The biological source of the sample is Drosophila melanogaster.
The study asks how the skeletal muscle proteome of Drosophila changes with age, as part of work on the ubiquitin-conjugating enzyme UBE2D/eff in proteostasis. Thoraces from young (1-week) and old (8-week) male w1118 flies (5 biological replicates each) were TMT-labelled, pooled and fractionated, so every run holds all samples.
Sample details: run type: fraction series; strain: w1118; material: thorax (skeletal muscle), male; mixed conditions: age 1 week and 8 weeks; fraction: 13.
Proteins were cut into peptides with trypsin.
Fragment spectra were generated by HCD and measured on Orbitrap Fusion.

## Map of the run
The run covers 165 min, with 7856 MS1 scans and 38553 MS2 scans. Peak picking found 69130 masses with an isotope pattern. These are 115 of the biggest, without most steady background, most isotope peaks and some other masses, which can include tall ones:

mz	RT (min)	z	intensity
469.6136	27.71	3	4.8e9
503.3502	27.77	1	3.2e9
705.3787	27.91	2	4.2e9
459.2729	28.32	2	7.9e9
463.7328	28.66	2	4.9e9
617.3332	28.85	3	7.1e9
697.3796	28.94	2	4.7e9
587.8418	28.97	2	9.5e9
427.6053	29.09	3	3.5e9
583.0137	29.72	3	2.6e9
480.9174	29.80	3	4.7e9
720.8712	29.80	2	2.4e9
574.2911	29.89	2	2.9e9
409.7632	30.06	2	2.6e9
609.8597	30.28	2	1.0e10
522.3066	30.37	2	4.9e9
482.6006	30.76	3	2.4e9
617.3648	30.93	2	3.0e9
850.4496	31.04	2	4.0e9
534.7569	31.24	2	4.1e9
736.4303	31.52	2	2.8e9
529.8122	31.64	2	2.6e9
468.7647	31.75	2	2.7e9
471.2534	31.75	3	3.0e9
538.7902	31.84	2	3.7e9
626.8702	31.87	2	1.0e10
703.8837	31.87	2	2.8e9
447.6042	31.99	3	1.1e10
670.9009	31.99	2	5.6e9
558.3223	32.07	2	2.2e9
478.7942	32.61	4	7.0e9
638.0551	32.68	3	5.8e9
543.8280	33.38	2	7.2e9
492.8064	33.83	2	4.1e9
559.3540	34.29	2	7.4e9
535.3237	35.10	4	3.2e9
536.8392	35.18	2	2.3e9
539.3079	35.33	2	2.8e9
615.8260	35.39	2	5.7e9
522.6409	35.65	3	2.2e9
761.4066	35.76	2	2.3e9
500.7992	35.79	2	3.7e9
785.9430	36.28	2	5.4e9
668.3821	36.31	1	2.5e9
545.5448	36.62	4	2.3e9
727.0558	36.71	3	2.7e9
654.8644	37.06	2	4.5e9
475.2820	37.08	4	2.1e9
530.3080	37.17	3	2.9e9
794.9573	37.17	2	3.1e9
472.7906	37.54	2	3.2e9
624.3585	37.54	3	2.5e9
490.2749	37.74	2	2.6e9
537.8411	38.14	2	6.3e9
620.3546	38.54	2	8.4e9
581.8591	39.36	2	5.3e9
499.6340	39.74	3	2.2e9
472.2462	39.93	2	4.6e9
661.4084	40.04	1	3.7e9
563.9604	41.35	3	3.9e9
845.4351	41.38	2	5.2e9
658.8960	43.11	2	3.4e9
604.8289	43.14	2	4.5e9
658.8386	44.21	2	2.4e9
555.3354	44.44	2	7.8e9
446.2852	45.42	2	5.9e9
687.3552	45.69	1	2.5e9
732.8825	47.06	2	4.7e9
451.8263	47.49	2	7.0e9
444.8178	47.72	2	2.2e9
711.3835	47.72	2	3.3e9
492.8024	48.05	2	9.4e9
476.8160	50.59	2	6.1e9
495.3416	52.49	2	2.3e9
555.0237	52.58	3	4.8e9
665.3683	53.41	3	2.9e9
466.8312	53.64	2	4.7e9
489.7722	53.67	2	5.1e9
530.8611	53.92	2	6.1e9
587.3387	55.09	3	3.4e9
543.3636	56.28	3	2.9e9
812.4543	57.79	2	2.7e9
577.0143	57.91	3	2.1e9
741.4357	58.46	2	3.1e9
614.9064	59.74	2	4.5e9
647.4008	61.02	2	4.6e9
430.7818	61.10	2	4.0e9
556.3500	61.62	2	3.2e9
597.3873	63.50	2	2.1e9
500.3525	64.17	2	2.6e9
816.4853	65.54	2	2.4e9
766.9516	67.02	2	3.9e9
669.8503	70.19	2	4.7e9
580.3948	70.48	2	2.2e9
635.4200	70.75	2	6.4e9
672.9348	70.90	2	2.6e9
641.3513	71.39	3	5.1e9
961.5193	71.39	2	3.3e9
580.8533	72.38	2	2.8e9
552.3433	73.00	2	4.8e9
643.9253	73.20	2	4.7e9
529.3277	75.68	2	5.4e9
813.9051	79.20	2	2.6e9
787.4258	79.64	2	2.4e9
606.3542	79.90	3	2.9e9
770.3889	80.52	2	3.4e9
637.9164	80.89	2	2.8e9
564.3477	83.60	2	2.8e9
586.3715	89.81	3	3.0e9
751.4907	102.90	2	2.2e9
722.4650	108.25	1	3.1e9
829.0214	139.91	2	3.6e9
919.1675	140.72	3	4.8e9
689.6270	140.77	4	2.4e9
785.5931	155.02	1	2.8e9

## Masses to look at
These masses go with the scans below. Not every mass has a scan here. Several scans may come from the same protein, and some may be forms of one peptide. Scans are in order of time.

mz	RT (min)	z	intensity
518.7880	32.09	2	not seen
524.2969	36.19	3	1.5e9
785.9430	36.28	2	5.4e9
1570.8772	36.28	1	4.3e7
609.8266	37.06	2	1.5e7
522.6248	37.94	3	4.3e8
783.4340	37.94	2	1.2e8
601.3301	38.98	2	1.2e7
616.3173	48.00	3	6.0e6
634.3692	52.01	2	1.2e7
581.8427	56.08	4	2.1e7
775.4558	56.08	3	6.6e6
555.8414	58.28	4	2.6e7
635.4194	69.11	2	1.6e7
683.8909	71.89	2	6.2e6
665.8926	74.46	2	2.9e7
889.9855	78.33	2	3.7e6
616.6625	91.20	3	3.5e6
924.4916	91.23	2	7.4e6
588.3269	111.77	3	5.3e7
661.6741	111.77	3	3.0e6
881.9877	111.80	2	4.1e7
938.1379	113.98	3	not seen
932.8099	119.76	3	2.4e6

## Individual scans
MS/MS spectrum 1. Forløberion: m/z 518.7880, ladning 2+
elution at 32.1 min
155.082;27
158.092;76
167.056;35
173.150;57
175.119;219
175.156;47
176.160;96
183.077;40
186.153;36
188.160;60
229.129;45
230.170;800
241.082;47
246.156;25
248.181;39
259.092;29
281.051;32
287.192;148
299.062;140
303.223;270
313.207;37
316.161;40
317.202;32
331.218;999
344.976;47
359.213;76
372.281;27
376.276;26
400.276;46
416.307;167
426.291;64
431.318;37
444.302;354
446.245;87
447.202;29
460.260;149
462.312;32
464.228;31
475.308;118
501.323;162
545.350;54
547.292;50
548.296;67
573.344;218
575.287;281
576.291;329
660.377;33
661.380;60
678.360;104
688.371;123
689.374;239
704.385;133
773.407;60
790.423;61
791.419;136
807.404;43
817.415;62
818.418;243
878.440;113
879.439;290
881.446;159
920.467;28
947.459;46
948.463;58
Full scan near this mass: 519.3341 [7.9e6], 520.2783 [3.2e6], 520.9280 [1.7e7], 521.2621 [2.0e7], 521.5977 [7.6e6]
Top hit: (tmt)-ETIMSAR
Match probability: 0.99
Lower-ranked matches: none in contention
Labelled peaks: 158.09 (y1-NH3); 175.12 (y1); 229.13 (y2-NH3); 230.17 (cleaved tag); 246.16 (y2); 316.16 (y3-NH3); 331.22 (a1); 359.21 (b1); 447.20 (y4-NH3); 460.26 (b2); 464.23 (y4); 545.35 (a3); 573.34 (b3); 678.36 (y6); 704.39 (b4); 773.41 (b5-H2O); 791.42 (b5)

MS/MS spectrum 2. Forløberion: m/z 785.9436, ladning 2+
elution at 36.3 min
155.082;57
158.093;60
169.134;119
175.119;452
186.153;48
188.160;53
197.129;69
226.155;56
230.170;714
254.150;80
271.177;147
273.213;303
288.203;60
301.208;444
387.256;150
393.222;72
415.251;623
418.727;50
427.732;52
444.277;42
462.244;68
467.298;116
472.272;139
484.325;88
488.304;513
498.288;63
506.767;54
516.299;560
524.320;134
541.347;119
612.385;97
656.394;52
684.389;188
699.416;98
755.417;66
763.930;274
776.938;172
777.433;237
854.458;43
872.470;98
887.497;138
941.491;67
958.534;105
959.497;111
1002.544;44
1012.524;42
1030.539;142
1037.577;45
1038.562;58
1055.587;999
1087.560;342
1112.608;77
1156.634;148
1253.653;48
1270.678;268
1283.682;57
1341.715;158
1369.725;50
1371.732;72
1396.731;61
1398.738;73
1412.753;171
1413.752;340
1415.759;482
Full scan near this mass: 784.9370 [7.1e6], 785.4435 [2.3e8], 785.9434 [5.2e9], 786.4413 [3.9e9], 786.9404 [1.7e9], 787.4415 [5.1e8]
Top hit: (tmt)-ANTPATSSAGPVLR
Match probability: 0.99
Lower-ranked matches: none in contention
Labelled peaks: 155.08 (int. GP); 158.09 (y1-NH3); 169.13 (int. PV-CO); 175.12 (y1); 197.13 (int. PV); 230.17 (cleaved tag); 254.15 (int. GPV); 271.18 (y2-NH3); 273.21 (a1); 288.20 (y2); 301.21 (b1); 387.26 (a2); 415.25 (b2); 467.30 (y4-NH3); 484.33 (y4); 488.30 (a3); 498.29 (b3-H2O); 516.30 (b3); 524.32 (y5-NH3); 541.35 (y5); 612.39 (y6); 656.39 (a5); 684.39 (b5); 699.42 (y7); 776.94 (precursor-H2O^2); 777.43 (precursor-NH3^2); 854.46 (b7-H2O); 872.47 (b7); 887.50 (y9); 941.49 (b8-H2O); 958.53 (y10); 959.50 (b8); 1002.54 (a9); 1012.52 (b9-H2O); 1030.54 (b9); 1037.58 (y11-H2O); 1038.56 (y11-NH3); 1055.59 (y11); 1087.56 (b10); 1156.63 (y12); 1253.65 (y13-NH3); 1270.68 (y13); 1283.68 (b12)

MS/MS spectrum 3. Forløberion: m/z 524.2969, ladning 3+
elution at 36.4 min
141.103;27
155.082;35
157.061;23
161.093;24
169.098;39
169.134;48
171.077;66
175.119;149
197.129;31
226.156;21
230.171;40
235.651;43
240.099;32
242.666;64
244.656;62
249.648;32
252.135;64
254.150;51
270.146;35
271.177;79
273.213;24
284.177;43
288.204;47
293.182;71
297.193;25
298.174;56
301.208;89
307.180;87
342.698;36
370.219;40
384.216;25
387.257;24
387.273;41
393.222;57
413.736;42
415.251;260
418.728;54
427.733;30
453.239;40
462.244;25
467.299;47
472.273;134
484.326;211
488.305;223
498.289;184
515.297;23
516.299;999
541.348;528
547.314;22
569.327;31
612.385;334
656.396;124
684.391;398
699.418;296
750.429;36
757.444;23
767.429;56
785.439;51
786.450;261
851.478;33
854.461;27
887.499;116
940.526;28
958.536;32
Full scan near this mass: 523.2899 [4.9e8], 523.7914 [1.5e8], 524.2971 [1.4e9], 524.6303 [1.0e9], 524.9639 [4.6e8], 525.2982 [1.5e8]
Same neutral mass as scan 2, in a different charge state and at about the same time. Recurring here: that scan's y1, y2, y4, y5, y6, y7, y9 and y10.
Top hit: (tmt)-ANTPATSSAGPVLR
Match probability: 0.99
Lower-ranked matches: none in contention
Labelled peaks: 141.10 (int. PA-CO); 155.08 (int. GP); 169.10 (int. PA); 169.13 (int. PV-CO); 175.12 (y1); 197.13 (int. PV); 230.17 (cleaved tag); 242.67 (y4^2); 252.14 (int. TPA-H2O); 254.15 (int. GPV); 270.15 (int. TPA); 271.18 (y5^2); 273.21 (a1); 288.20 (y2); 301.21 (b1); 387.26 (a2); 387.27 (y3); 415.25 (b2); 467.30 (y4-NH3); 484.33 (y4); 488.31 (a3); 498.29 (b3-H2O); 516.30 (b3); 541.35 (y5); 612.39 (y6); 656.40 (a5); 684.39 (b5); 699.42 (y7); 757.44 (a6); 767.43 (b6-H2O); 785.44 (b6); 786.45 (y8); 854.46 (b7-H2O); 887.50 (y9); 940.53 (y10-H2O); 958.54 (y10)

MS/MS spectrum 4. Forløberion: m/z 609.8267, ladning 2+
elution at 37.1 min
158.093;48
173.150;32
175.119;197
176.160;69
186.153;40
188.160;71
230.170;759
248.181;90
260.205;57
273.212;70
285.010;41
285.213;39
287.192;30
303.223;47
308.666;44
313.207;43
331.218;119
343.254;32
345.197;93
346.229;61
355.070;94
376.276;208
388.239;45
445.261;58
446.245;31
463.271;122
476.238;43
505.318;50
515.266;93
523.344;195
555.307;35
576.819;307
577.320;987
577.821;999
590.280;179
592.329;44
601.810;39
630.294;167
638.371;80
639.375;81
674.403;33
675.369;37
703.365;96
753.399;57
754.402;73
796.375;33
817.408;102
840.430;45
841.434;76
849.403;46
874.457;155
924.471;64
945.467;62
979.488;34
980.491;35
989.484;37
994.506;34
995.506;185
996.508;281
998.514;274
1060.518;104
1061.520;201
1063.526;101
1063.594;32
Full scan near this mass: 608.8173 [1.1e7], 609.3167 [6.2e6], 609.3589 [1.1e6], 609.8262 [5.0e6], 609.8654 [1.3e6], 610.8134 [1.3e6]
Top hit: (tmt)-DMNLNQVR
Match probability: 0.90
Lower-ranked matches: none in contention
Labelled peaks: 158.09 (y1-NH3); 175.12 (y1); 230.17 (cleaved tag); 345.20 (b1); 476.24 (b2); 590.28 (b3); 675.37 (a4); 703.37 (b4); 817.41 (b5); 874.46 (y7); 945.47 (b6)

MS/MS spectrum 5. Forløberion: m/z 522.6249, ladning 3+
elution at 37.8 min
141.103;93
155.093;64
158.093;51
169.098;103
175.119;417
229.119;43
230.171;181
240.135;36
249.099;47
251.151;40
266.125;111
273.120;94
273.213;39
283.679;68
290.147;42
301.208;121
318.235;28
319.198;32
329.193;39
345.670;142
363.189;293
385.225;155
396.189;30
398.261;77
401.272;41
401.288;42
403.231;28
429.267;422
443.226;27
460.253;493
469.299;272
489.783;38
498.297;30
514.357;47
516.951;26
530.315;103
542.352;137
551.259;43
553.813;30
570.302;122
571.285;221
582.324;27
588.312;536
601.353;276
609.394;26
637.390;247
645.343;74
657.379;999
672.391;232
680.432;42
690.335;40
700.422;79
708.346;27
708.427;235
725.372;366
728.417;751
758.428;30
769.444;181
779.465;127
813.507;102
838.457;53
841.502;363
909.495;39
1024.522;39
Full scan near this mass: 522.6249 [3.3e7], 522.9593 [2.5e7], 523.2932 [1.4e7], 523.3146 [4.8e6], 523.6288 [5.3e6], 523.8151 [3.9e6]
Top hit: (tmt)-AQIDALHQGIDR
Match probability: 0.99
Lower-ranked matches: none in contention
Labelled peaks: 158.09 (y1-NH3); 175.12 (y1); 229.12 (int. ID); 230.17 (cleaved tag); 251.15 (int. LH); 266.13 (int. HQ); 273.12 (y2-NH3); 273.21 (a1); 290.15 (y2); 301.21 (b1); 363.19 (y6^2); 385.23 (y3-H2O); 401.27 (a2); 403.23 (y3); 429.27 (b2); 443.23 (y4-NH3); 460.25 (y4); 489.78 (b7^2); 514.36 (a3); 516.95 (precursor-NH3^3); 542.35 (b3); 553.81 (b8^2); 570.30 (y5-H2O); 571.29 (y5-NH3); 582.32 (b9^2); 588.31 (y5); 657.38 (b4); 700.42 (a5); 708.35 (y6-NH3); 725.37 (y6); 728.42 (b5); 813.51 (a6); 838.46 (y7); 841.50 (b6); 909.50 (y8); 1024.52 (y9)

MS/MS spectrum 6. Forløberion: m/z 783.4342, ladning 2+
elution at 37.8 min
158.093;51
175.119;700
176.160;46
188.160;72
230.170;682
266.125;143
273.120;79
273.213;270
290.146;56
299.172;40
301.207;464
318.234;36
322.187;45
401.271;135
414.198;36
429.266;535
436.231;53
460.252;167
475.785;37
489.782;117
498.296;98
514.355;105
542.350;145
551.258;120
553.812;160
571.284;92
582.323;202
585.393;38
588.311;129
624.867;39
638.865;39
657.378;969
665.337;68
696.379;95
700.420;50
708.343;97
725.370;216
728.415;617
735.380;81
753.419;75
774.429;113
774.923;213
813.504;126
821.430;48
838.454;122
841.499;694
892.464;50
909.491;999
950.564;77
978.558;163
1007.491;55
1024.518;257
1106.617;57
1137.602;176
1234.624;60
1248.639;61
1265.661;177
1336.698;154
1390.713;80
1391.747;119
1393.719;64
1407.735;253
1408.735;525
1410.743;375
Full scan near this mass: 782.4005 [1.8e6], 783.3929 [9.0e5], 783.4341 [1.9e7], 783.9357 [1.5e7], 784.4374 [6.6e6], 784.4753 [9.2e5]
The same neutral mass as scan 5, in a different charge state and at about the same time. Shared peaks include scan 5's y1, y2, y4, y5, y6, y7, y8 and y9.
Top hit: (tmt)-AQIDALHQGIDR
Match probability: 0.99
Lower-ranked matches: none in contention
Labelled peaks: 158.09 (y1-NH3); 175.12 (y1); 230.17 (cleaved tag); 266.13 (int. HQ); 273.12 (y2-NH3); 273.21 (a1); 290.15 (y2); 299.17 (int. QGI); 301.21 (b1); 322.19 (int. ALH); 401.27 (a2); 414.20 (int. QGID); 429.27 (b2); 436.23 (int. LHQG); 460.25 (y4); 489.78 (b7^2); 514.36 (a3); 542.35 (b3); 553.81 (b8^2); 571.28 (y5-NH3); 582.32 (b9^2); 588.31 (y5); 638.87 (b10^2); 657.38 (b4); 696.38 (b11^2); 700.42 (a5); 708.34 (y6-NH3); 725.37 (y6); 728.42 (b5); 774.43 (precursor-H2O^2); 774.92 (precursor-NH3^2); 813.50 (a6); 821.43 (y7-NH3); 838.45 (y7); 841.50 (b6); 892.46 (y8-NH3); 909.49 (y8); 950.56 (a7); 978.56 (b7); 1007.49 (y9-NH3); 1024.52 (y9); 1106.62 (b8); 1137.60 (y10); 1248.64 (y11-NH3); 1265.66 (y11); 1391.75 (b11)

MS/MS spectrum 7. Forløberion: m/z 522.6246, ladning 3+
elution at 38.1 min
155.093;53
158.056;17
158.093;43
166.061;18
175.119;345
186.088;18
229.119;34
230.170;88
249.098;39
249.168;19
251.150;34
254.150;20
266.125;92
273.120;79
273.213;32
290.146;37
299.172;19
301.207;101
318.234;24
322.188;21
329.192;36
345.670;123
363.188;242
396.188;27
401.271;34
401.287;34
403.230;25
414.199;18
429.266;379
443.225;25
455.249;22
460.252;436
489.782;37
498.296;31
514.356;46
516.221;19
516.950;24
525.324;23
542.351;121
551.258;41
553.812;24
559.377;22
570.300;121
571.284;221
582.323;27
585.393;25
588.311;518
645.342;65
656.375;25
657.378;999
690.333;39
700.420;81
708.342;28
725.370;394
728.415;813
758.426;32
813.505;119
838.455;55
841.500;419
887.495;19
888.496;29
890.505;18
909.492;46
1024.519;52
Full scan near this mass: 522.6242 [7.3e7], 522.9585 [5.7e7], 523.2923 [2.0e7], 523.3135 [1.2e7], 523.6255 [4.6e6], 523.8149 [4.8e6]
The same precursor as scan 5 and at about the same time. The peaks in common include that scan's y3, y4, y5, y6, y6^2, y7, y8 and y9.
Top hit: (tmt)-AQIDALHQGIDR
Match probability: 0.99
Lower-ranked matches: none in contention
Labelled peaks: 158.09 (y1-NH3); 175.12 (y1); 186.09 (int. QG); 229.12 (int. ID); 230.17 (cleaved tag); 251.15 (int. LH); 266.13 (int. HQ); 273.12 (y2-NH3); 273.21 (a1); 290.15 (y2); 299.17 (int. QGI); 301.21 (b1); 322.19 (int. ALH); 363.19 (y6^2); 401.27 (a2); 403.23 (y3); 414.20 (int. QGID); 429.27 (b2); 443.23 (y4-NH3); 455.25 (y8^2); 460.25 (y4); 489.78 (b7^2); 514.36 (a3); 516.95 (precursor-NH3^3); 525.32 (b3-NH3); 542.35 (b3); 553.81 (b8^2); 570.30 (y5-H2O); 571.28 (y5-NH3); 582.32 (b9^2); 588.31 (y5); 657.38 (b4); 700.42 (a5); 708.34 (y6-NH3); 725.37 (y6); 728.42 (b5); 813.51 (a6); 838.46 (y7); 841.50 (b6); 909.49 (y8); 1024.52 (y9)

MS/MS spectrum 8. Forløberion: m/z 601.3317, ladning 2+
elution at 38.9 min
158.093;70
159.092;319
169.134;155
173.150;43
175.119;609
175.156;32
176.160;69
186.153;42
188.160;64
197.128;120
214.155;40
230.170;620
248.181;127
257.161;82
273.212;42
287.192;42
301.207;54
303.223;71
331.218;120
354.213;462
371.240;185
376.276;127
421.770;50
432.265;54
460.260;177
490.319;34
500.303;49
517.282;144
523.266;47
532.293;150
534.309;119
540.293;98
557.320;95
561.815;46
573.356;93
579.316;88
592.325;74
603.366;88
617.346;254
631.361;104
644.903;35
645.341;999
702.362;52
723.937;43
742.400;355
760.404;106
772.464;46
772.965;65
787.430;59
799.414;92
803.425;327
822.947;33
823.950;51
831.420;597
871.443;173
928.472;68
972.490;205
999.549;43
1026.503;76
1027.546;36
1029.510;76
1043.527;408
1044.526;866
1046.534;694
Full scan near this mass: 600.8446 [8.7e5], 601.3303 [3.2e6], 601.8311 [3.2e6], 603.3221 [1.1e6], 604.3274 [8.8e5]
Top hit: (tmt)-TEGQWPVR
Match probability: 0.99
Lower-ranked matches: none in contention
Labelled peaks: 158.09 (y1-NH3); 159.09 (immonium W); 169.13 (int. PV-CO); 175.12 (y1); 197.13 (int. PV); 230.17 (cleaved tag); 257.16 (y2-NH3); 303.22 (a1); 331.22 (b1); 354.21 (y3-NH3); 371.24 (y3); 432.27 (a2); 460.26 (b2); 517.28 (b3); 540.29 (y4-NH3); 557.32 (y4); 592.33 (precursor-H2O^2); 617.35 (a4); 645.34 (b4); 742.40 (y6); 803.43 (a5); 831.42 (b5); 871.44 (y7); 928.47 (b6); 999.55 (a7); 1027.55 (b7)

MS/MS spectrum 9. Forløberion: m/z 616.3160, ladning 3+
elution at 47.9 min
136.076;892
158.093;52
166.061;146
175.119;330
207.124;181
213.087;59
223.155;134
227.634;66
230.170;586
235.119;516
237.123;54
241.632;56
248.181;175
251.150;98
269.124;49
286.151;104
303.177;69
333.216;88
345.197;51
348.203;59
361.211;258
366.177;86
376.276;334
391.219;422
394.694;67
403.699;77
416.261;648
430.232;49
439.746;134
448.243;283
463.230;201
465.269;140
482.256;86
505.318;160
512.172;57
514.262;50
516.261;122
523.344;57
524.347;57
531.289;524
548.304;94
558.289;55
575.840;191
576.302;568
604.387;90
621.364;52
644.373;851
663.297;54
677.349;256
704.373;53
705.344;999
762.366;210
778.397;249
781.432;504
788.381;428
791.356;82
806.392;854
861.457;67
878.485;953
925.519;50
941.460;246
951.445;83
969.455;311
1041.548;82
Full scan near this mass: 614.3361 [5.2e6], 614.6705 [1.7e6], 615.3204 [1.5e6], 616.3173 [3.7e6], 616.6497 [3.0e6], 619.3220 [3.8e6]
Top hit: (tmt)-MSQETYPHIDIQR
Match probability: 0.99
Lower-ranked matches: none in contention
Labelled peaks: 136.08 (immonium Y); 158.09 (y1-NH3); 175.12 (y1); 207.12 (int. PH-CO); 223.16 (int. HI-CO); 230.17 (cleaved tag); 235.12 (int. PH); 251.15 (int. HI); 286.15 (y2-NH3); 303.18 (y2); 333.22 (a1); 348.20 (int. PHI); 361.21 (b1); 366.18 (int. HID); 391.22 (y6^2); 416.26 (y3); 430.23 (b2-H2O); 439.75 (y7^2); 448.24 (b2); 463.23 (int. PHID); 514.26 (y4-NH3); 531.29 (y4); 548.30 (a3); 558.29 (b3-H2O); 576.30 (b3); 644.37 (y5); 677.35 (a4); 704.37 (int. PHIDIQ); 705.34 (b4); 778.40 (a5); 781.43 (y6); 788.38 (b5-H2O); 806.39 (b5); 861.46 (y7-NH3); 878.49 (y7); 941.46 (a6); 951.45 (b6-H2O); 969.46 (b6); 1041.55 (y8)

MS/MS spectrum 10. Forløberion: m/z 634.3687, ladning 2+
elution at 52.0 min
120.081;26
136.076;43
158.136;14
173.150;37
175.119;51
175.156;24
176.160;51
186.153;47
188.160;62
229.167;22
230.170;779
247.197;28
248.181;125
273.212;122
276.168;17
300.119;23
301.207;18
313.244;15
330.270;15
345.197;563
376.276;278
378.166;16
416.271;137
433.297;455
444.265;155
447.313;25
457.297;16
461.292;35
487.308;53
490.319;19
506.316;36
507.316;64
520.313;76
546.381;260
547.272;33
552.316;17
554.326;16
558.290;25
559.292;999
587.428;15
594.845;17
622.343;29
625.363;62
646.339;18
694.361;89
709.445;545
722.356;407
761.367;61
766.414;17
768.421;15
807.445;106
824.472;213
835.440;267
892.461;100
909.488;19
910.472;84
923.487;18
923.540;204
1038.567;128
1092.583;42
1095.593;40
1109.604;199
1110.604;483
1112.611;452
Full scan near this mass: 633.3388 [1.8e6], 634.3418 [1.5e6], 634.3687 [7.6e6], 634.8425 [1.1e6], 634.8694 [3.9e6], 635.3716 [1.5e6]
Top hit: (tmt)-DVDYLGK(tmt)
Match probability: 0.99
Lower-ranked matches: none in contention
Labelled peaks: 136.08 (immonium Y); 230.17 (cleaved tag); 345.20 (b1); 376.28 (y1); 378.17 (int. VDY); 416.27 (a2); 433.30 (y2); 444.27 (b2); 546.38 (y3); 559.29 (b3); 625.36 (precursor-H2O^2); 694.36 (a4); 709.45 (y4); 722.36 (b4); 807.45 (y5-NH3); 824.47 (y5); 835.44 (b5); 892.46 (b6); 923.54 (y6)

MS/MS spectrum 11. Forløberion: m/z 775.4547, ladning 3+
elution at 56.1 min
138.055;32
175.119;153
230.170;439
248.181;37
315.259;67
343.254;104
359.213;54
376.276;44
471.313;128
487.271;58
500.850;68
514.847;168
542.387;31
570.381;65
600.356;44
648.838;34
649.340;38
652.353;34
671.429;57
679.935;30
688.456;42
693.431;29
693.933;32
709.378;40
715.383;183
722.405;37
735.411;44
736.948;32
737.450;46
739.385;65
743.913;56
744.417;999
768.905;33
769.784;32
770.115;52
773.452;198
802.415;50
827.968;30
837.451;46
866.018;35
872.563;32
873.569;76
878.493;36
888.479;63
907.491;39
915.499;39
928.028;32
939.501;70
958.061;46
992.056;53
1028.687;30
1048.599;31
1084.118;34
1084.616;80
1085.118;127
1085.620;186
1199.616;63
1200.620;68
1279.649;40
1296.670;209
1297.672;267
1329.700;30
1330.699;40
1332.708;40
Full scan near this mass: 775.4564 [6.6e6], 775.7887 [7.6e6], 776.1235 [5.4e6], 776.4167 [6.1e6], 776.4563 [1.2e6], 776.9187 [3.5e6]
Top hit: (tmt)-LQVTK(tmt)PPYSISGPSHVR
Match probability: 0.99
Lower-ranked matches: none in contention
Labelled peaks: 175.12 (y1); 230.17 (cleaved tag); 315.26 (a1); 343.25 (b1); 471.31 (b2); 514.85 (b5^2); 542.39 (a3); 570.38 (b3); 648.84 (y12^2); 649.34 (y12^2 13C); 652.35 (y6); 671.43 (b4); 693.43 (b8^2); 693.93 (b8^2 13C); 736.95 (b9^2); 737.45 (b9^2 13C); 739.39 (y7); 769.78 (precursor-NH3^3); 770.12 (precursor-NH3^3 13C); 939.50 (y9); 1028.69 (b5); 1199.62 (y11); 1200.62 (y11 13C); 1279.65 (y12-NH3); 1296.67 (y12); 1297.67 (y12 13C)

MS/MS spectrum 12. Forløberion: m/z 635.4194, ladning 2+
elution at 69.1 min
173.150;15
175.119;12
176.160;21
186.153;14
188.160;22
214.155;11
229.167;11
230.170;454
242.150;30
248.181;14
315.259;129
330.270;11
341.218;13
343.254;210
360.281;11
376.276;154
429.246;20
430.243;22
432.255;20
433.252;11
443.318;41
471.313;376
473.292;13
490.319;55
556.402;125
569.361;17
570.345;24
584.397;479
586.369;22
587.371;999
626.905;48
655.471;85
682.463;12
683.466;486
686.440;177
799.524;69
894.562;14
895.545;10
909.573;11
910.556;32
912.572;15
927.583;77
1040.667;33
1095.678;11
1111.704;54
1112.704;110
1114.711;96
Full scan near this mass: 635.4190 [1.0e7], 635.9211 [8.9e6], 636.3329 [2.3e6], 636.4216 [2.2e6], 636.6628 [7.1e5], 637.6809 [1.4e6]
Top hit: (tmt)-LQLVPNK(tmt)
Match probability: 0.99
Lower-ranked matches: none in contention
Labelled peaks: 214.16 (int. QL-CO); 230.17 (cleaved tag); 242.15 (int. QL); 315.26 (a1); 341.22 (int. QLV); 343.25 (b1); 376.28 (y1); 443.32 (a2); 471.31 (b2); 473.29 (y2-NH3); 490.32 (y2); 556.40 (a3); 569.36 (y3-H2O); 570.35 (y3-NH3); 584.40 (b3); 587.37 (y3); 626.91 (precursor-NH3^2); 655.47 (a4); 683.47 (b4); 686.44 (y4); 799.52 (y5); 894.56 (b6); 910.56 (y6-NH3); 927.58 (y6)

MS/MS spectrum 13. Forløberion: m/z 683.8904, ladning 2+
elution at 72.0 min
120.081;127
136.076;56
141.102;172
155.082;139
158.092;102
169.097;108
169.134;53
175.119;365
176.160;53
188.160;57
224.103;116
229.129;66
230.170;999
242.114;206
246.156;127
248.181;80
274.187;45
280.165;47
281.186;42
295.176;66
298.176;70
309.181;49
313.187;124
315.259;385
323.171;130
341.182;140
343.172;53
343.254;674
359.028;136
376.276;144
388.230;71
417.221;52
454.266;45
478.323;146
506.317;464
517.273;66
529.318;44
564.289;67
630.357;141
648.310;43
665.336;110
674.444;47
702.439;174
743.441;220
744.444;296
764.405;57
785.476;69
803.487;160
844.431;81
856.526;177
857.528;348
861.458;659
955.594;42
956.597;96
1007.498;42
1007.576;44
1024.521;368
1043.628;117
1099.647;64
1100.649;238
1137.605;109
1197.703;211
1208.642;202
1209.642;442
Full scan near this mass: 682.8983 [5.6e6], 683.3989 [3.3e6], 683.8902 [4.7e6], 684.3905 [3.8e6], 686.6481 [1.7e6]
Top hit: (tmt)-LYPVTFGNAR
Match probability: 0.99
Lower-ranked matches: none in contention
Labelled peaks: 120.08 (immonium F); 136.08 (immonium Y); 158.09 (y1-NH3); 175.12 (y1); 229.13 (y2-NH3); 230.17 (cleaved tag); 246.16 (y2); 280.17 (int. PVT-H2O); 298.18 (int. PVT); 315.26 (a1); 343.17 (y3-NH3); 343.25 (b1); 417.22 (y4); 478.32 (a2); 506.32 (b2); 564.29 (y5); 648.31 (y6-NH3); 665.34 (y6); 674.44 (a4); 702.44 (b4); 764.41 (y7); 785.48 (b5-H2O); 803.49 (b5); 844.43 (y8-NH3); 861.46 (y8); 1007.50 (y9-NH3); 1007.58 (b7); 1024.52 (y9)

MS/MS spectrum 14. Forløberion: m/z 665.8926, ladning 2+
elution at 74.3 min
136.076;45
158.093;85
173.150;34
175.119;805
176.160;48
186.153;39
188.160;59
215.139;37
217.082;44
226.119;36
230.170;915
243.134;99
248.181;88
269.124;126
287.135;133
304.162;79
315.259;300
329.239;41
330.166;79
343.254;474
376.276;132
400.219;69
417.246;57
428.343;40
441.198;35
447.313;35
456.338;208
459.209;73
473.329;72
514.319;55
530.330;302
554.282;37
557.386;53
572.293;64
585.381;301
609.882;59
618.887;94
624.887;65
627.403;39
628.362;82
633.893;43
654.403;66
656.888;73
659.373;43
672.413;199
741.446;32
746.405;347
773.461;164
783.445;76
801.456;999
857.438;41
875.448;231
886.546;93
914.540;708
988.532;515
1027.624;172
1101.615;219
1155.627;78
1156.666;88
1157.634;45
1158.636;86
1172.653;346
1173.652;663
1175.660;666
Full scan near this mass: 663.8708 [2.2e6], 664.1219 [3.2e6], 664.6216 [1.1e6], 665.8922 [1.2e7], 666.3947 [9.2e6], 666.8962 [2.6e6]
Top hit: (tmt)-LLESELIER
Match probability: 0.99
Lower-ranked matches: none in contention
Labelled peaks: 158.09 (y1-NH3); 175.12 (y1); 215.14 (int. LE-CO); 217.08 (int. ES); 230.17 (cleaved tag); 243.13 (int. LE); 287.14 (y2-NH3); 304.16 (y2); 315.26 (a1); 330.17 (int. LES); 343.25 (b1); 400.22 (y3-NH3); 417.25 (y3); 428.34 (a2); 456.34 (b2); 459.21 (int. LESE); 530.33 (y4); 557.39 (a3); 585.38 (b3); 654.40 (b4-H2O); 656.89 (precursor-H2O^2); 659.37 (y5); 672.41 (b4); 746.41 (y6); 773.46 (a5); 783.45 (b5-H2O); 801.46 (b5); 857.44 (y7-H2O); 875.45 (y7); 886.55 (a6); 914.54 (b6); 988.53 (y8); 1027.62 (b7); 1156.67 (b8)

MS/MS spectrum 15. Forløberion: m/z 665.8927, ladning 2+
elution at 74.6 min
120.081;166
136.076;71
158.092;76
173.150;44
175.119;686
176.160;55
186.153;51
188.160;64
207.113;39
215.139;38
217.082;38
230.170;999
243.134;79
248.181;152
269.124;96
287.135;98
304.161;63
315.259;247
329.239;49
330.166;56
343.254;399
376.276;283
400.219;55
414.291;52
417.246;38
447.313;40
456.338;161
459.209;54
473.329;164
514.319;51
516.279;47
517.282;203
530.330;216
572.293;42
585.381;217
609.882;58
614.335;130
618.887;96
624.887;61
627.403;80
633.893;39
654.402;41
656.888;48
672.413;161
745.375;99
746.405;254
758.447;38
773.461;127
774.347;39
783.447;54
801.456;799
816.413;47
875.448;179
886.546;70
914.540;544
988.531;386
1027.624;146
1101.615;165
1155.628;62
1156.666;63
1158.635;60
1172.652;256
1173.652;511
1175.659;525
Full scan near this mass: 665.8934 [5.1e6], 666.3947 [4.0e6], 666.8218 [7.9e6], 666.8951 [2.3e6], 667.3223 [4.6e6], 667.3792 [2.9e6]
The same precursor as scan 14 and at about the same time. The peaks in common include scan 14's b8, y1, y2, y3, y4, y6, y7 and y8.
Top hit: (tmt)-LLESELIER
Match probability: 0.99
Lower-ranked matches: none in contention
Labelled peaks: 158.09 (y1-NH3); 175.12 (y1); 215.14 (int. LE-CO); 217.08 (int. ES); 230.17 (cleaved tag); 243.13 (int. LE); 287.14 (y2-NH3); 304.16 (y2); 315.26 (a1); 330.17 (int. LES); 343.25 (b1); 400.22 (y3-NH3); 417.25 (y3); 456.34 (b2); 459.21 (int. LESE); 530.33 (y4); 585.38 (b3); 654.40 (b4-H2O); 656.89 (precursor-H2O^2); 672.41 (b4); 746.41 (y6); 773.46 (a5); 783.45 (b5-H2O); 801.46 (b5); 875.45 (y7); 886.55 (a6); 914.54 (b6); 988.53 (y8); 1027.62 (b7); 1156.67 (b8)

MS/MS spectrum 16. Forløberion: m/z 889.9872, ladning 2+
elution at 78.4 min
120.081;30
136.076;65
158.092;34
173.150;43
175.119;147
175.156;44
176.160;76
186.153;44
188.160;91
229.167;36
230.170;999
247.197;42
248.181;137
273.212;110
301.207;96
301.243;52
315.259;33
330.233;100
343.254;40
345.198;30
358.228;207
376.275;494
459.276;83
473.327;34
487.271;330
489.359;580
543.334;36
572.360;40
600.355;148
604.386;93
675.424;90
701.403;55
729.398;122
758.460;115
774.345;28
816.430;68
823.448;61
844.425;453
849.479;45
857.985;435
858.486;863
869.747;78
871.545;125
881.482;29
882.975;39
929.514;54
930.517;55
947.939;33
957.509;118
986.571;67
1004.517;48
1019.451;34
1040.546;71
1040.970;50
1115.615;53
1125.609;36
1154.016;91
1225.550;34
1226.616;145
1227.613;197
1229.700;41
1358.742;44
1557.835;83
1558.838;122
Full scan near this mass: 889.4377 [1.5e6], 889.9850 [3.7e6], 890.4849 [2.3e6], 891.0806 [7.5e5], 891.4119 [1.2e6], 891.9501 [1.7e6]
Top hit: (tmt)-QELEDLM(ox)ADIK(tmt)
Match probability: 0.99
Lower-ranked matches: none in contention
Labelled peaks: 230.17 (cleaved tag); 330.23 (a1); 358.23 (b1); 376.28 (y1); 459.28 (a2); 487.27 (b2); 489.36 (y2); 572.36 (a3); 600.36 (b3); 604.39 (y3); 675.42 (y4); 701.40 (a4); 729.40 (b4); 758.46 (y5-CH4SO); 816.43 (a5); 844.43 (b5); 857.99 (precursor-CH4SO^2); 858.49 (precursor-CH4SO^2 13C); 871.55 (y6-CH4SO); 929.51 (a6); 930.52 (a6 13C); 957.51 (b6); 986.57 (y7-CH4SO); 1040.55 (b7-CH4SO); 1115.62 (y8-CH4SO); 1226.62 (b9-CH4SO); 1227.61 (b9-CH4SO 13C)

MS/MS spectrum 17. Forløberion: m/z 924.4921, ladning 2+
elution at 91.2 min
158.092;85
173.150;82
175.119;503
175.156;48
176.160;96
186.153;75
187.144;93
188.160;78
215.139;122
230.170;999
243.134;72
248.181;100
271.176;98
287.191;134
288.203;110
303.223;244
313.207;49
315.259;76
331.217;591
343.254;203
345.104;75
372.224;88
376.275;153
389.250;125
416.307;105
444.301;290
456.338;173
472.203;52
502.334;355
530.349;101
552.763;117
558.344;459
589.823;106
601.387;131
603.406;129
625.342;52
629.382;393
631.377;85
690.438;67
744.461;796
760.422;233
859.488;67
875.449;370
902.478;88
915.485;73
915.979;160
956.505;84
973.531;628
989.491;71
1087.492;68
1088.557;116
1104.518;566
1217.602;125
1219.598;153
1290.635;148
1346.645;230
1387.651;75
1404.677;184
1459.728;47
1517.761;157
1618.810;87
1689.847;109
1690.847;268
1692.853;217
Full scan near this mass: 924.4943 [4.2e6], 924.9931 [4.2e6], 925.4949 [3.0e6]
Top hit: (tmt)-TLNAMDNDLEITLR
Match probability: 0.99
Lower-ranked matches: none in contention
Labelled peaks: 158.09 (y1-NH3); 175.12 (y1); 187.14 (int. IT-CO); 215.14 (int. IT); 230.17 (cleaved tag); 243.13 (int. LE); 271.18 (y2-NH3); 288.20 (y2); 303.22 (a1); 331.22 (b1); 345.10 (int. DND); 372.22 (y3-NH3); 389.25 (y3); 416.31 (a2); 444.30 (b2); 472.20 (int. NDLE); 502.33 (y4); 530.35 (a3); 558.34 (b3); 601.39 (a4); 629.38 (b4); 631.38 (y5); 744.46 (y6); 760.42 (b5); 859.49 (y7); 875.45 (b6); 915.49 (precursor-H2O^2); 915.98 (precursor-NH3^2); 956.51 (y8-NH3); 973.53 (y8); 989.49 (b7); 1087.49 (b8-NH3); 1088.56 (y9); 1104.52 (b8); 1217.60 (b9); 1219.60 (y10); 1290.64 (y11); 1346.65 (b10); 1387.65 (y12-NH3); 1404.68 (y12); 1459.73 (b11); 1517.76 (y13)

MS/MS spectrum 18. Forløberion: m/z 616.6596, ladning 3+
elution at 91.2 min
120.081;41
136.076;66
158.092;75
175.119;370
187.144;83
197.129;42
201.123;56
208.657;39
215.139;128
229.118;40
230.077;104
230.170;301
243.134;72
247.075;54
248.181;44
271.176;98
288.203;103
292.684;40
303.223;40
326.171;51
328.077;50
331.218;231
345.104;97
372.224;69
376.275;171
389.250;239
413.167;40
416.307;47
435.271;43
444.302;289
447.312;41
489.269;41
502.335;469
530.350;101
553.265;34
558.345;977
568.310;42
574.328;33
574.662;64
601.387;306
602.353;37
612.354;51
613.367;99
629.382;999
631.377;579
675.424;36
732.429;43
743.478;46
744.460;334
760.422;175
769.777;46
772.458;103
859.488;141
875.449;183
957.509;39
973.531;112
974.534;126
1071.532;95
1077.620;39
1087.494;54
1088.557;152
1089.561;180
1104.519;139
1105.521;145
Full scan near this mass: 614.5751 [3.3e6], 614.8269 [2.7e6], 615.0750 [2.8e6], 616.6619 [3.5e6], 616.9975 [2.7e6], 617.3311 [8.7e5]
The same neutral mass as scan 17, in a different charge state and at about the same time. Shared peaks include that scan's y2, y3, y4, y5, y6, y7, y8 and y9.
Top hit: (tmt)-TLNAMDNDLEITLR
Match probability: 0.90
Lower-ranked matches: none in contention
Labelled peaks: 158.09 (y1-NH3); 175.12 (y1); 187.14 (int. IT-CO); 197.13 (int. IT-H2O); 201.12 (int. DL-CO); 215.14 (int. IT); 229.12 (int. DL); 230.08 (int. DN); 230.17 (cleaved tag); 243.13 (int. LE); 247.08 (int. MD); 271.18 (y2-NH3); 288.20 (y2); 303.22 (a1); 331.22 (b1); 345.10 (int. DND); 372.22 (y3-NH3); 389.25 (y3); 416.31 (a2); 444.30 (b2); 502.34 (y4); 530.35 (a3); 558.35 (b3); 601.39 (a4); 612.35 (b4-NH3); 613.37 (y5-H2O); 629.38 (b4); 631.38 (y5); 732.43 (a5); 744.46 (y6); 760.42 (b5); 859.49 (y7); 875.45 (b6); 973.53 (y8); 974.53 (y8 13C); 1071.53 (y9-NH3); 1087.49 (b8-NH3); 1088.56 (y9); 1089.56 (y9 13C); 1104.52 (b8); 1105.52 (b8 13C)

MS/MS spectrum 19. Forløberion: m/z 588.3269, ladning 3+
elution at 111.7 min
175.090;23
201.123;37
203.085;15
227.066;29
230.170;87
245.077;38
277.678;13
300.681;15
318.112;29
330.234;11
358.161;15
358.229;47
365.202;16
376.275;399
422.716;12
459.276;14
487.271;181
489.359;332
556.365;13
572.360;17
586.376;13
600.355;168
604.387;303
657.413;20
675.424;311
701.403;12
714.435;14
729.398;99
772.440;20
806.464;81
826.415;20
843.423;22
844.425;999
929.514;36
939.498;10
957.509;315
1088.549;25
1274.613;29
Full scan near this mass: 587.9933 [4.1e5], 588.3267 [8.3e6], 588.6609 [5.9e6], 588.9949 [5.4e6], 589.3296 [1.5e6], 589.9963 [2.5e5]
Relative to scan 16, this peptide measures about 16.00 Da lighter. Recurring here: that scan's b3, b4, b5, b6, y1, y2, y3 and y4.
Top hit: (tmt)-QELEDLMADIK(tmt)
Match probability: 0.99
Lower-ranked matches: none in contention
Labelled peaks: 175.09 (int. MA-CO); 203.09 (int. MA); 227.07 (int. ED-H2O); 230.17 (cleaved tag); 245.08 (int. ED); 318.11 (int. MAD); 330.23 (a1); 358.16 (int. LED); 358.23 (b1); 376.28 (y1); 459.28 (a2); 487.27 (b2); 489.36 (y2); 572.36 (a3); 586.38 (y3-H2O); 600.36 (b3); 604.39 (y3); 657.41 (y4-H2O); 675.42 (y4); 701.40 (a4); 729.40 (b4); 806.46 (y5); 826.42 (b5-H2O); 844.43 (b5); 929.51 (a6); 939.50 (b6-H2O); 957.51 (b6); 1088.55 (b7); 1274.61 (b9)

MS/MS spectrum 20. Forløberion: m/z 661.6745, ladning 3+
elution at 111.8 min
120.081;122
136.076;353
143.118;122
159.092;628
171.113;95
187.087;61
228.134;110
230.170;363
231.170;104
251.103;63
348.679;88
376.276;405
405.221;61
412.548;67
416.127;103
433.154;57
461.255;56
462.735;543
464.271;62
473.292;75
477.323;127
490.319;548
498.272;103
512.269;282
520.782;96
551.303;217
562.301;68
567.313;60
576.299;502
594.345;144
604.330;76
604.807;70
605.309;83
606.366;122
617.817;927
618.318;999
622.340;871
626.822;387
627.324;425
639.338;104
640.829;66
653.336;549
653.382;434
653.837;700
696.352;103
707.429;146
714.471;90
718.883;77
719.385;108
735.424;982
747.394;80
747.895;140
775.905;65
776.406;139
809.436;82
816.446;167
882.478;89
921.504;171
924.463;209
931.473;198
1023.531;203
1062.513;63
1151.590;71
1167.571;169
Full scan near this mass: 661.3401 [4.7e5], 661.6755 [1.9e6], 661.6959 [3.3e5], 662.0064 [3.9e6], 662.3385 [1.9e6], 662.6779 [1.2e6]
Top hit: (tmt)-SFSAIWMDYYNK(tmt)
Match probability: 0.99
Lower-ranked matches: none in contention
Labelled peaks: 120.08 (immonium F); 136.08 (immonium Y); 159.09 (immonium W); 230.17 (cleaved tag); 376.28 (y1); 433.15 (int. WMD); 464.27 (b2); 473.29 (y2-NH3); 490.32 (y2); 551.30 (b3); 594.35 (a4); 604.33 (b4-H2O); 622.34 (b4); 653.38 (y3); 707.43 (a5); 735.42 (b5); 816.45 (y4); 921.50 (b6); 931.47 (y5); 1062.51 (y6); 1167.57 (b8)

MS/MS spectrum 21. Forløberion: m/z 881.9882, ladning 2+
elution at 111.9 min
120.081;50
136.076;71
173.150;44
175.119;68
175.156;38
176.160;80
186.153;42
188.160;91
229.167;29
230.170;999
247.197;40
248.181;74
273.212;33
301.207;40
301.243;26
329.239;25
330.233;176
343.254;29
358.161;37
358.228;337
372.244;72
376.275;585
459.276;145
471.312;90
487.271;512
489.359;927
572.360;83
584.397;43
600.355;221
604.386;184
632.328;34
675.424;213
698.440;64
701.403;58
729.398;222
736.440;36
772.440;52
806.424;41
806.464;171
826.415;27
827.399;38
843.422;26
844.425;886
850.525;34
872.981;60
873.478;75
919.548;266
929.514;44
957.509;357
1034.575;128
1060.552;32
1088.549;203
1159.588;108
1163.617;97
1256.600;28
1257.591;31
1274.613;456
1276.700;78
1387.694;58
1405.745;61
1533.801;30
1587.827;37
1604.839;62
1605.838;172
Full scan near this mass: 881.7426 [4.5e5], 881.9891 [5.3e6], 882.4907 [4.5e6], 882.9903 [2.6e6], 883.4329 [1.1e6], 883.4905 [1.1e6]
The same neutral mass as scan 19, in a different charge state and at about the same time. Recurring here: that scan's b6, b7, b9, y1, y2, y3, y4 and y5.
Top hit: (tmt)-QELEDLMADIK(tmt)
Match probability: 0.99
Lower-ranked matches: none in contention
Labelled peaks: 230.17 (cleaved tag); 330.23 (a1); 358.16 (int. LED); 358.23 (b1); 376.28 (y1); 459.28 (a2); 487.27 (b2); 489.36 (y2); 572.36 (a3); 600.36 (b3); 604.39 (y3); 675.42 (y4); 701.40 (a4); 729.40 (b4); 806.46 (y5); 826.42 (b5-H2O); 827.40 (b5-NH3); 844.43 (b5); 872.98 (precursor-H2O^2); 873.48 (precursor-NH3^2); 919.55 (y6); 929.51 (a6); 957.51 (b6); 1034.58 (y7); 1060.55 (a7); 1088.55 (b7); 1159.59 (b8); 1163.62 (y8); 1256.60 (b9-H2O); 1257.59 (b9-NH3); 1274.61 (b9); 1276.70 (y9); 1387.69 (b10); 1405.75 (y10)

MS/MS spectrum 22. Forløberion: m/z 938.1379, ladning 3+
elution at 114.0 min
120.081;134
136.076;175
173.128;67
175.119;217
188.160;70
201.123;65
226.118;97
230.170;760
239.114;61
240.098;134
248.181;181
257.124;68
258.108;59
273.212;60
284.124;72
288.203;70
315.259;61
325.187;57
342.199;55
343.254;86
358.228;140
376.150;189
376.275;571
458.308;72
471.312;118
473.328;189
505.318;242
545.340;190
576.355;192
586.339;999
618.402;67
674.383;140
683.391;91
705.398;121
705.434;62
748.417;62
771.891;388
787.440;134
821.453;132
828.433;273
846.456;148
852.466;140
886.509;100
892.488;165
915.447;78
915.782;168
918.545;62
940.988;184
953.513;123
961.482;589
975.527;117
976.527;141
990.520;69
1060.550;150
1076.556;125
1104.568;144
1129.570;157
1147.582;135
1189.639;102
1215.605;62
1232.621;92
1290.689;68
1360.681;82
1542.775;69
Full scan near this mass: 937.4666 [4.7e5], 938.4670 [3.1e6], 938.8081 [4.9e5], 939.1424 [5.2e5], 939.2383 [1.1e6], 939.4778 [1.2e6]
Top hit: (tmt)-QLDPYDVSLQQQEM(ox)AFESGLLR
Match probability: 0.99
Lower-ranked matches: none in contention
Labelled peaks: 120.08 (immonium F); 136.08 (immonium Y); 173.13 (int. SL-CO); 175.12 (y1); 201.12 (int. SL); 230.17 (cleaved tag); 240.10 (int. QE-H2O); 257.12 (int. QQ); 258.11 (int. QE); 288.20 (y2); 358.23 (b1); 376.15 (int. DPY); 458.31 (y4); 471.31 (b2); 545.34 (y5); 586.34 (b3); 674.38 (y6); 683.39 (b4); 821.45 (y7); 846.46 (b5); 892.49 (y8); 961.48 (b6); 975.53 (y9-CH4SO); 976.53 (y9-CH4SO 13C); 1060.55 (b7); 1104.57 (y10-CH4SO); 1129.57 (b8-H2O); 1147.58 (b8); 1232.62 (y11-CH4SO); 1360.68 (y12-CH4SO)

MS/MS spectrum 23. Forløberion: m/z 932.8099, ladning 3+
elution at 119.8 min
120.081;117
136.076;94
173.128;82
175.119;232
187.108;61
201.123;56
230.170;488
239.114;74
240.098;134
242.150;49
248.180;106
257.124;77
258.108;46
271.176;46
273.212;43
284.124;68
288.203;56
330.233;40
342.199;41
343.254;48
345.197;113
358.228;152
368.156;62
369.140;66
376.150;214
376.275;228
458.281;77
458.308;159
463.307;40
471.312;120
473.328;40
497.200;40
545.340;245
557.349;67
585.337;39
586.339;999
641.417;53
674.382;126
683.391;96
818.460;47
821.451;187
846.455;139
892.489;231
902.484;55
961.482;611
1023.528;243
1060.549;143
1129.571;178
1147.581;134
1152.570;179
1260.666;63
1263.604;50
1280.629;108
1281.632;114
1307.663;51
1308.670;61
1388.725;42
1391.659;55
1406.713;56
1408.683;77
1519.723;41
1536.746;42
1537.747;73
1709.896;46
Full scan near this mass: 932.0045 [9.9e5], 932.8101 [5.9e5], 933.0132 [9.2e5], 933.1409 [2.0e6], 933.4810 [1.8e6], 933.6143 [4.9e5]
Against scan 22, this peptide measures about 15.98 Da lighter. Recurring here: scan 22's b8, y1, y2, y4, y5, y6, y7 and y8.
Top hit: (tmt)-QLDPYDVSLQQQEMAFESGLLR
Match probability: 0.99
Lower-ranked matches: none in contention
Labelled peaks: 120.08 (immonium F); 136.08 (immonium Y); 173.13 (int. SL-CO); 175.12 (y1); 187.11 (int. VS); 201.12 (int. SL); 230.17 (cleaved tag); 240.10 (int. QE-H2O); 242.15 (int. LQ); 257.12 (int. QQ); 258.11 (int. QE); 271.18 (y2-NH3); 288.20 (y2); 330.23 (a1); 358.23 (b1); 376.15 (int. DPY); 458.31 (y4); 471.31 (b2); 545.34 (y5); 586.34 (b3); 674.38 (y6); 683.39 (b4); 818.46 (a5); 821.45 (y7); 846.46 (b5); 892.49 (y8); 961.48 (b6); 1023.53 (y9); 1060.55 (b7); 1129.57 (b8-H2O); 1147.58 (b8); 1152.57 (y10); 1260.67 (b9); 1263.60 (y11-NH3); 1280.63 (y11); 1281.63 (y11 13C); 1388.73 (b10); 1391.66 (y12-NH3); 1408.68 (y12); 1519.72 (y13-NH3); 1536.75 (y13); 1537.75 (y13 13C)

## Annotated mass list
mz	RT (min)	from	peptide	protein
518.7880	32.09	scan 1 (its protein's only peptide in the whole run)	(tmt)-ETIMSAR	Polr2D (rests on one peptide)
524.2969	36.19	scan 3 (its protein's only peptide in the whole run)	(tmt)-ANTPATSSAGPVLR	cype (rests on one peptide)
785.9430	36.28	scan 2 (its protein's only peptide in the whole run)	(tmt)-ANTPATSSAGPVLR	cype (rests on one peptide)
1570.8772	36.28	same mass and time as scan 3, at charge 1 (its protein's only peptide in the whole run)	(tmt)-ANTPATSSAGPVLR	cype (rests on one peptide)
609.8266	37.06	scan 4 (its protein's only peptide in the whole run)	(tmt)-DMNLNQVR	Rel (rests on one peptide)
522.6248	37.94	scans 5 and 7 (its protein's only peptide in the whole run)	(tmt)-AQIDALHQGIDR	GH18178p (Q8MR56) (rests on one peptide)
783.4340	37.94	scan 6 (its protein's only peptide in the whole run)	(tmt)-AQIDALHQGIDR	GH18178p (Q8MR56) (rests on one peptide)
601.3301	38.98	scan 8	(tmt)-TEGQWPVR	Cyp12c1
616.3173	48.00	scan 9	(tmt)-MSQETYPHIDIQR	Motor
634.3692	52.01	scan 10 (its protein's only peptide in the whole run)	(tmt)-DVDYLGK(tmt)	Uncharacterized protein, isoform B (M9PHI8) (rests on one peptide)
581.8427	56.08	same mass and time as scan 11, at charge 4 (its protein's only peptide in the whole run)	(tmt)-LQVTK(tmt)PPYSISGPSHVR	l(2)34Fc (rests on one peptide)
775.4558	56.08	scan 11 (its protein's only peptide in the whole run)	(tmt)-LQVTK(tmt)PPYSISGPSHVR	l(2)34Fc (rests on one peptide)
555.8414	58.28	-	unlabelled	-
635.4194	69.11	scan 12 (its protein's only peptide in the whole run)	(tmt)-LQLVPNK(tmt)	Git (rests on one peptide)
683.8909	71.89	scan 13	(tmt)-LYPVTFGNAR	Cyp12c1
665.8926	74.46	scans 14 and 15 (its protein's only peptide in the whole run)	(tmt)-LLESELIER	stnA (rests on one peptide)
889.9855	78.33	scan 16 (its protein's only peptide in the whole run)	(tmt)-QELEDLM(ox)ADIK(tmt)	Syx1A (rests on one peptide)
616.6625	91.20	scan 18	(tmt)-TLNAMDNDLEITLR	Motor
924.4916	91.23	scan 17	(tmt)-TLNAMDNDLEITLR	Motor
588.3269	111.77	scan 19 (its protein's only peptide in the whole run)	(tmt)-QELEDLMADIK(tmt)	Syx1A (rests on one peptide)
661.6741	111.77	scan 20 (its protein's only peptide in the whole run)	(tmt)-SFSAIWMDYYNK(tmt)	Cyp6a9 (rests on one peptide)
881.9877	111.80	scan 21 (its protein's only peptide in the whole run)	(tmt)-QELEDLMADIK(tmt)	Syx1A (rests on one peptide)
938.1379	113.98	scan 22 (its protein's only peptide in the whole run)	(tmt)-QLDPYDVSLQQQEM(ox)AFESGLLR	IA-2 (rests on one peptide)
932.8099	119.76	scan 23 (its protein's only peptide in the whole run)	(tmt)-QLDPYDVSLQQQEMAFESGLLR	IA-2 (rests on one peptide)

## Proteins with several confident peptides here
- Scans 8 and 13: 2 peptides of Probable cytochrome P450 12c1, mitochondrial (Cyp12c1, Q9VVR9). These scans cover residues 108-115 and 385-394 of its 524 residues.
- Scans 9, 17 and 18: 2 peptides of Protein movement modulator (Motor, Q9W5A5). These scans cover residues 345-371 of its 655 residues.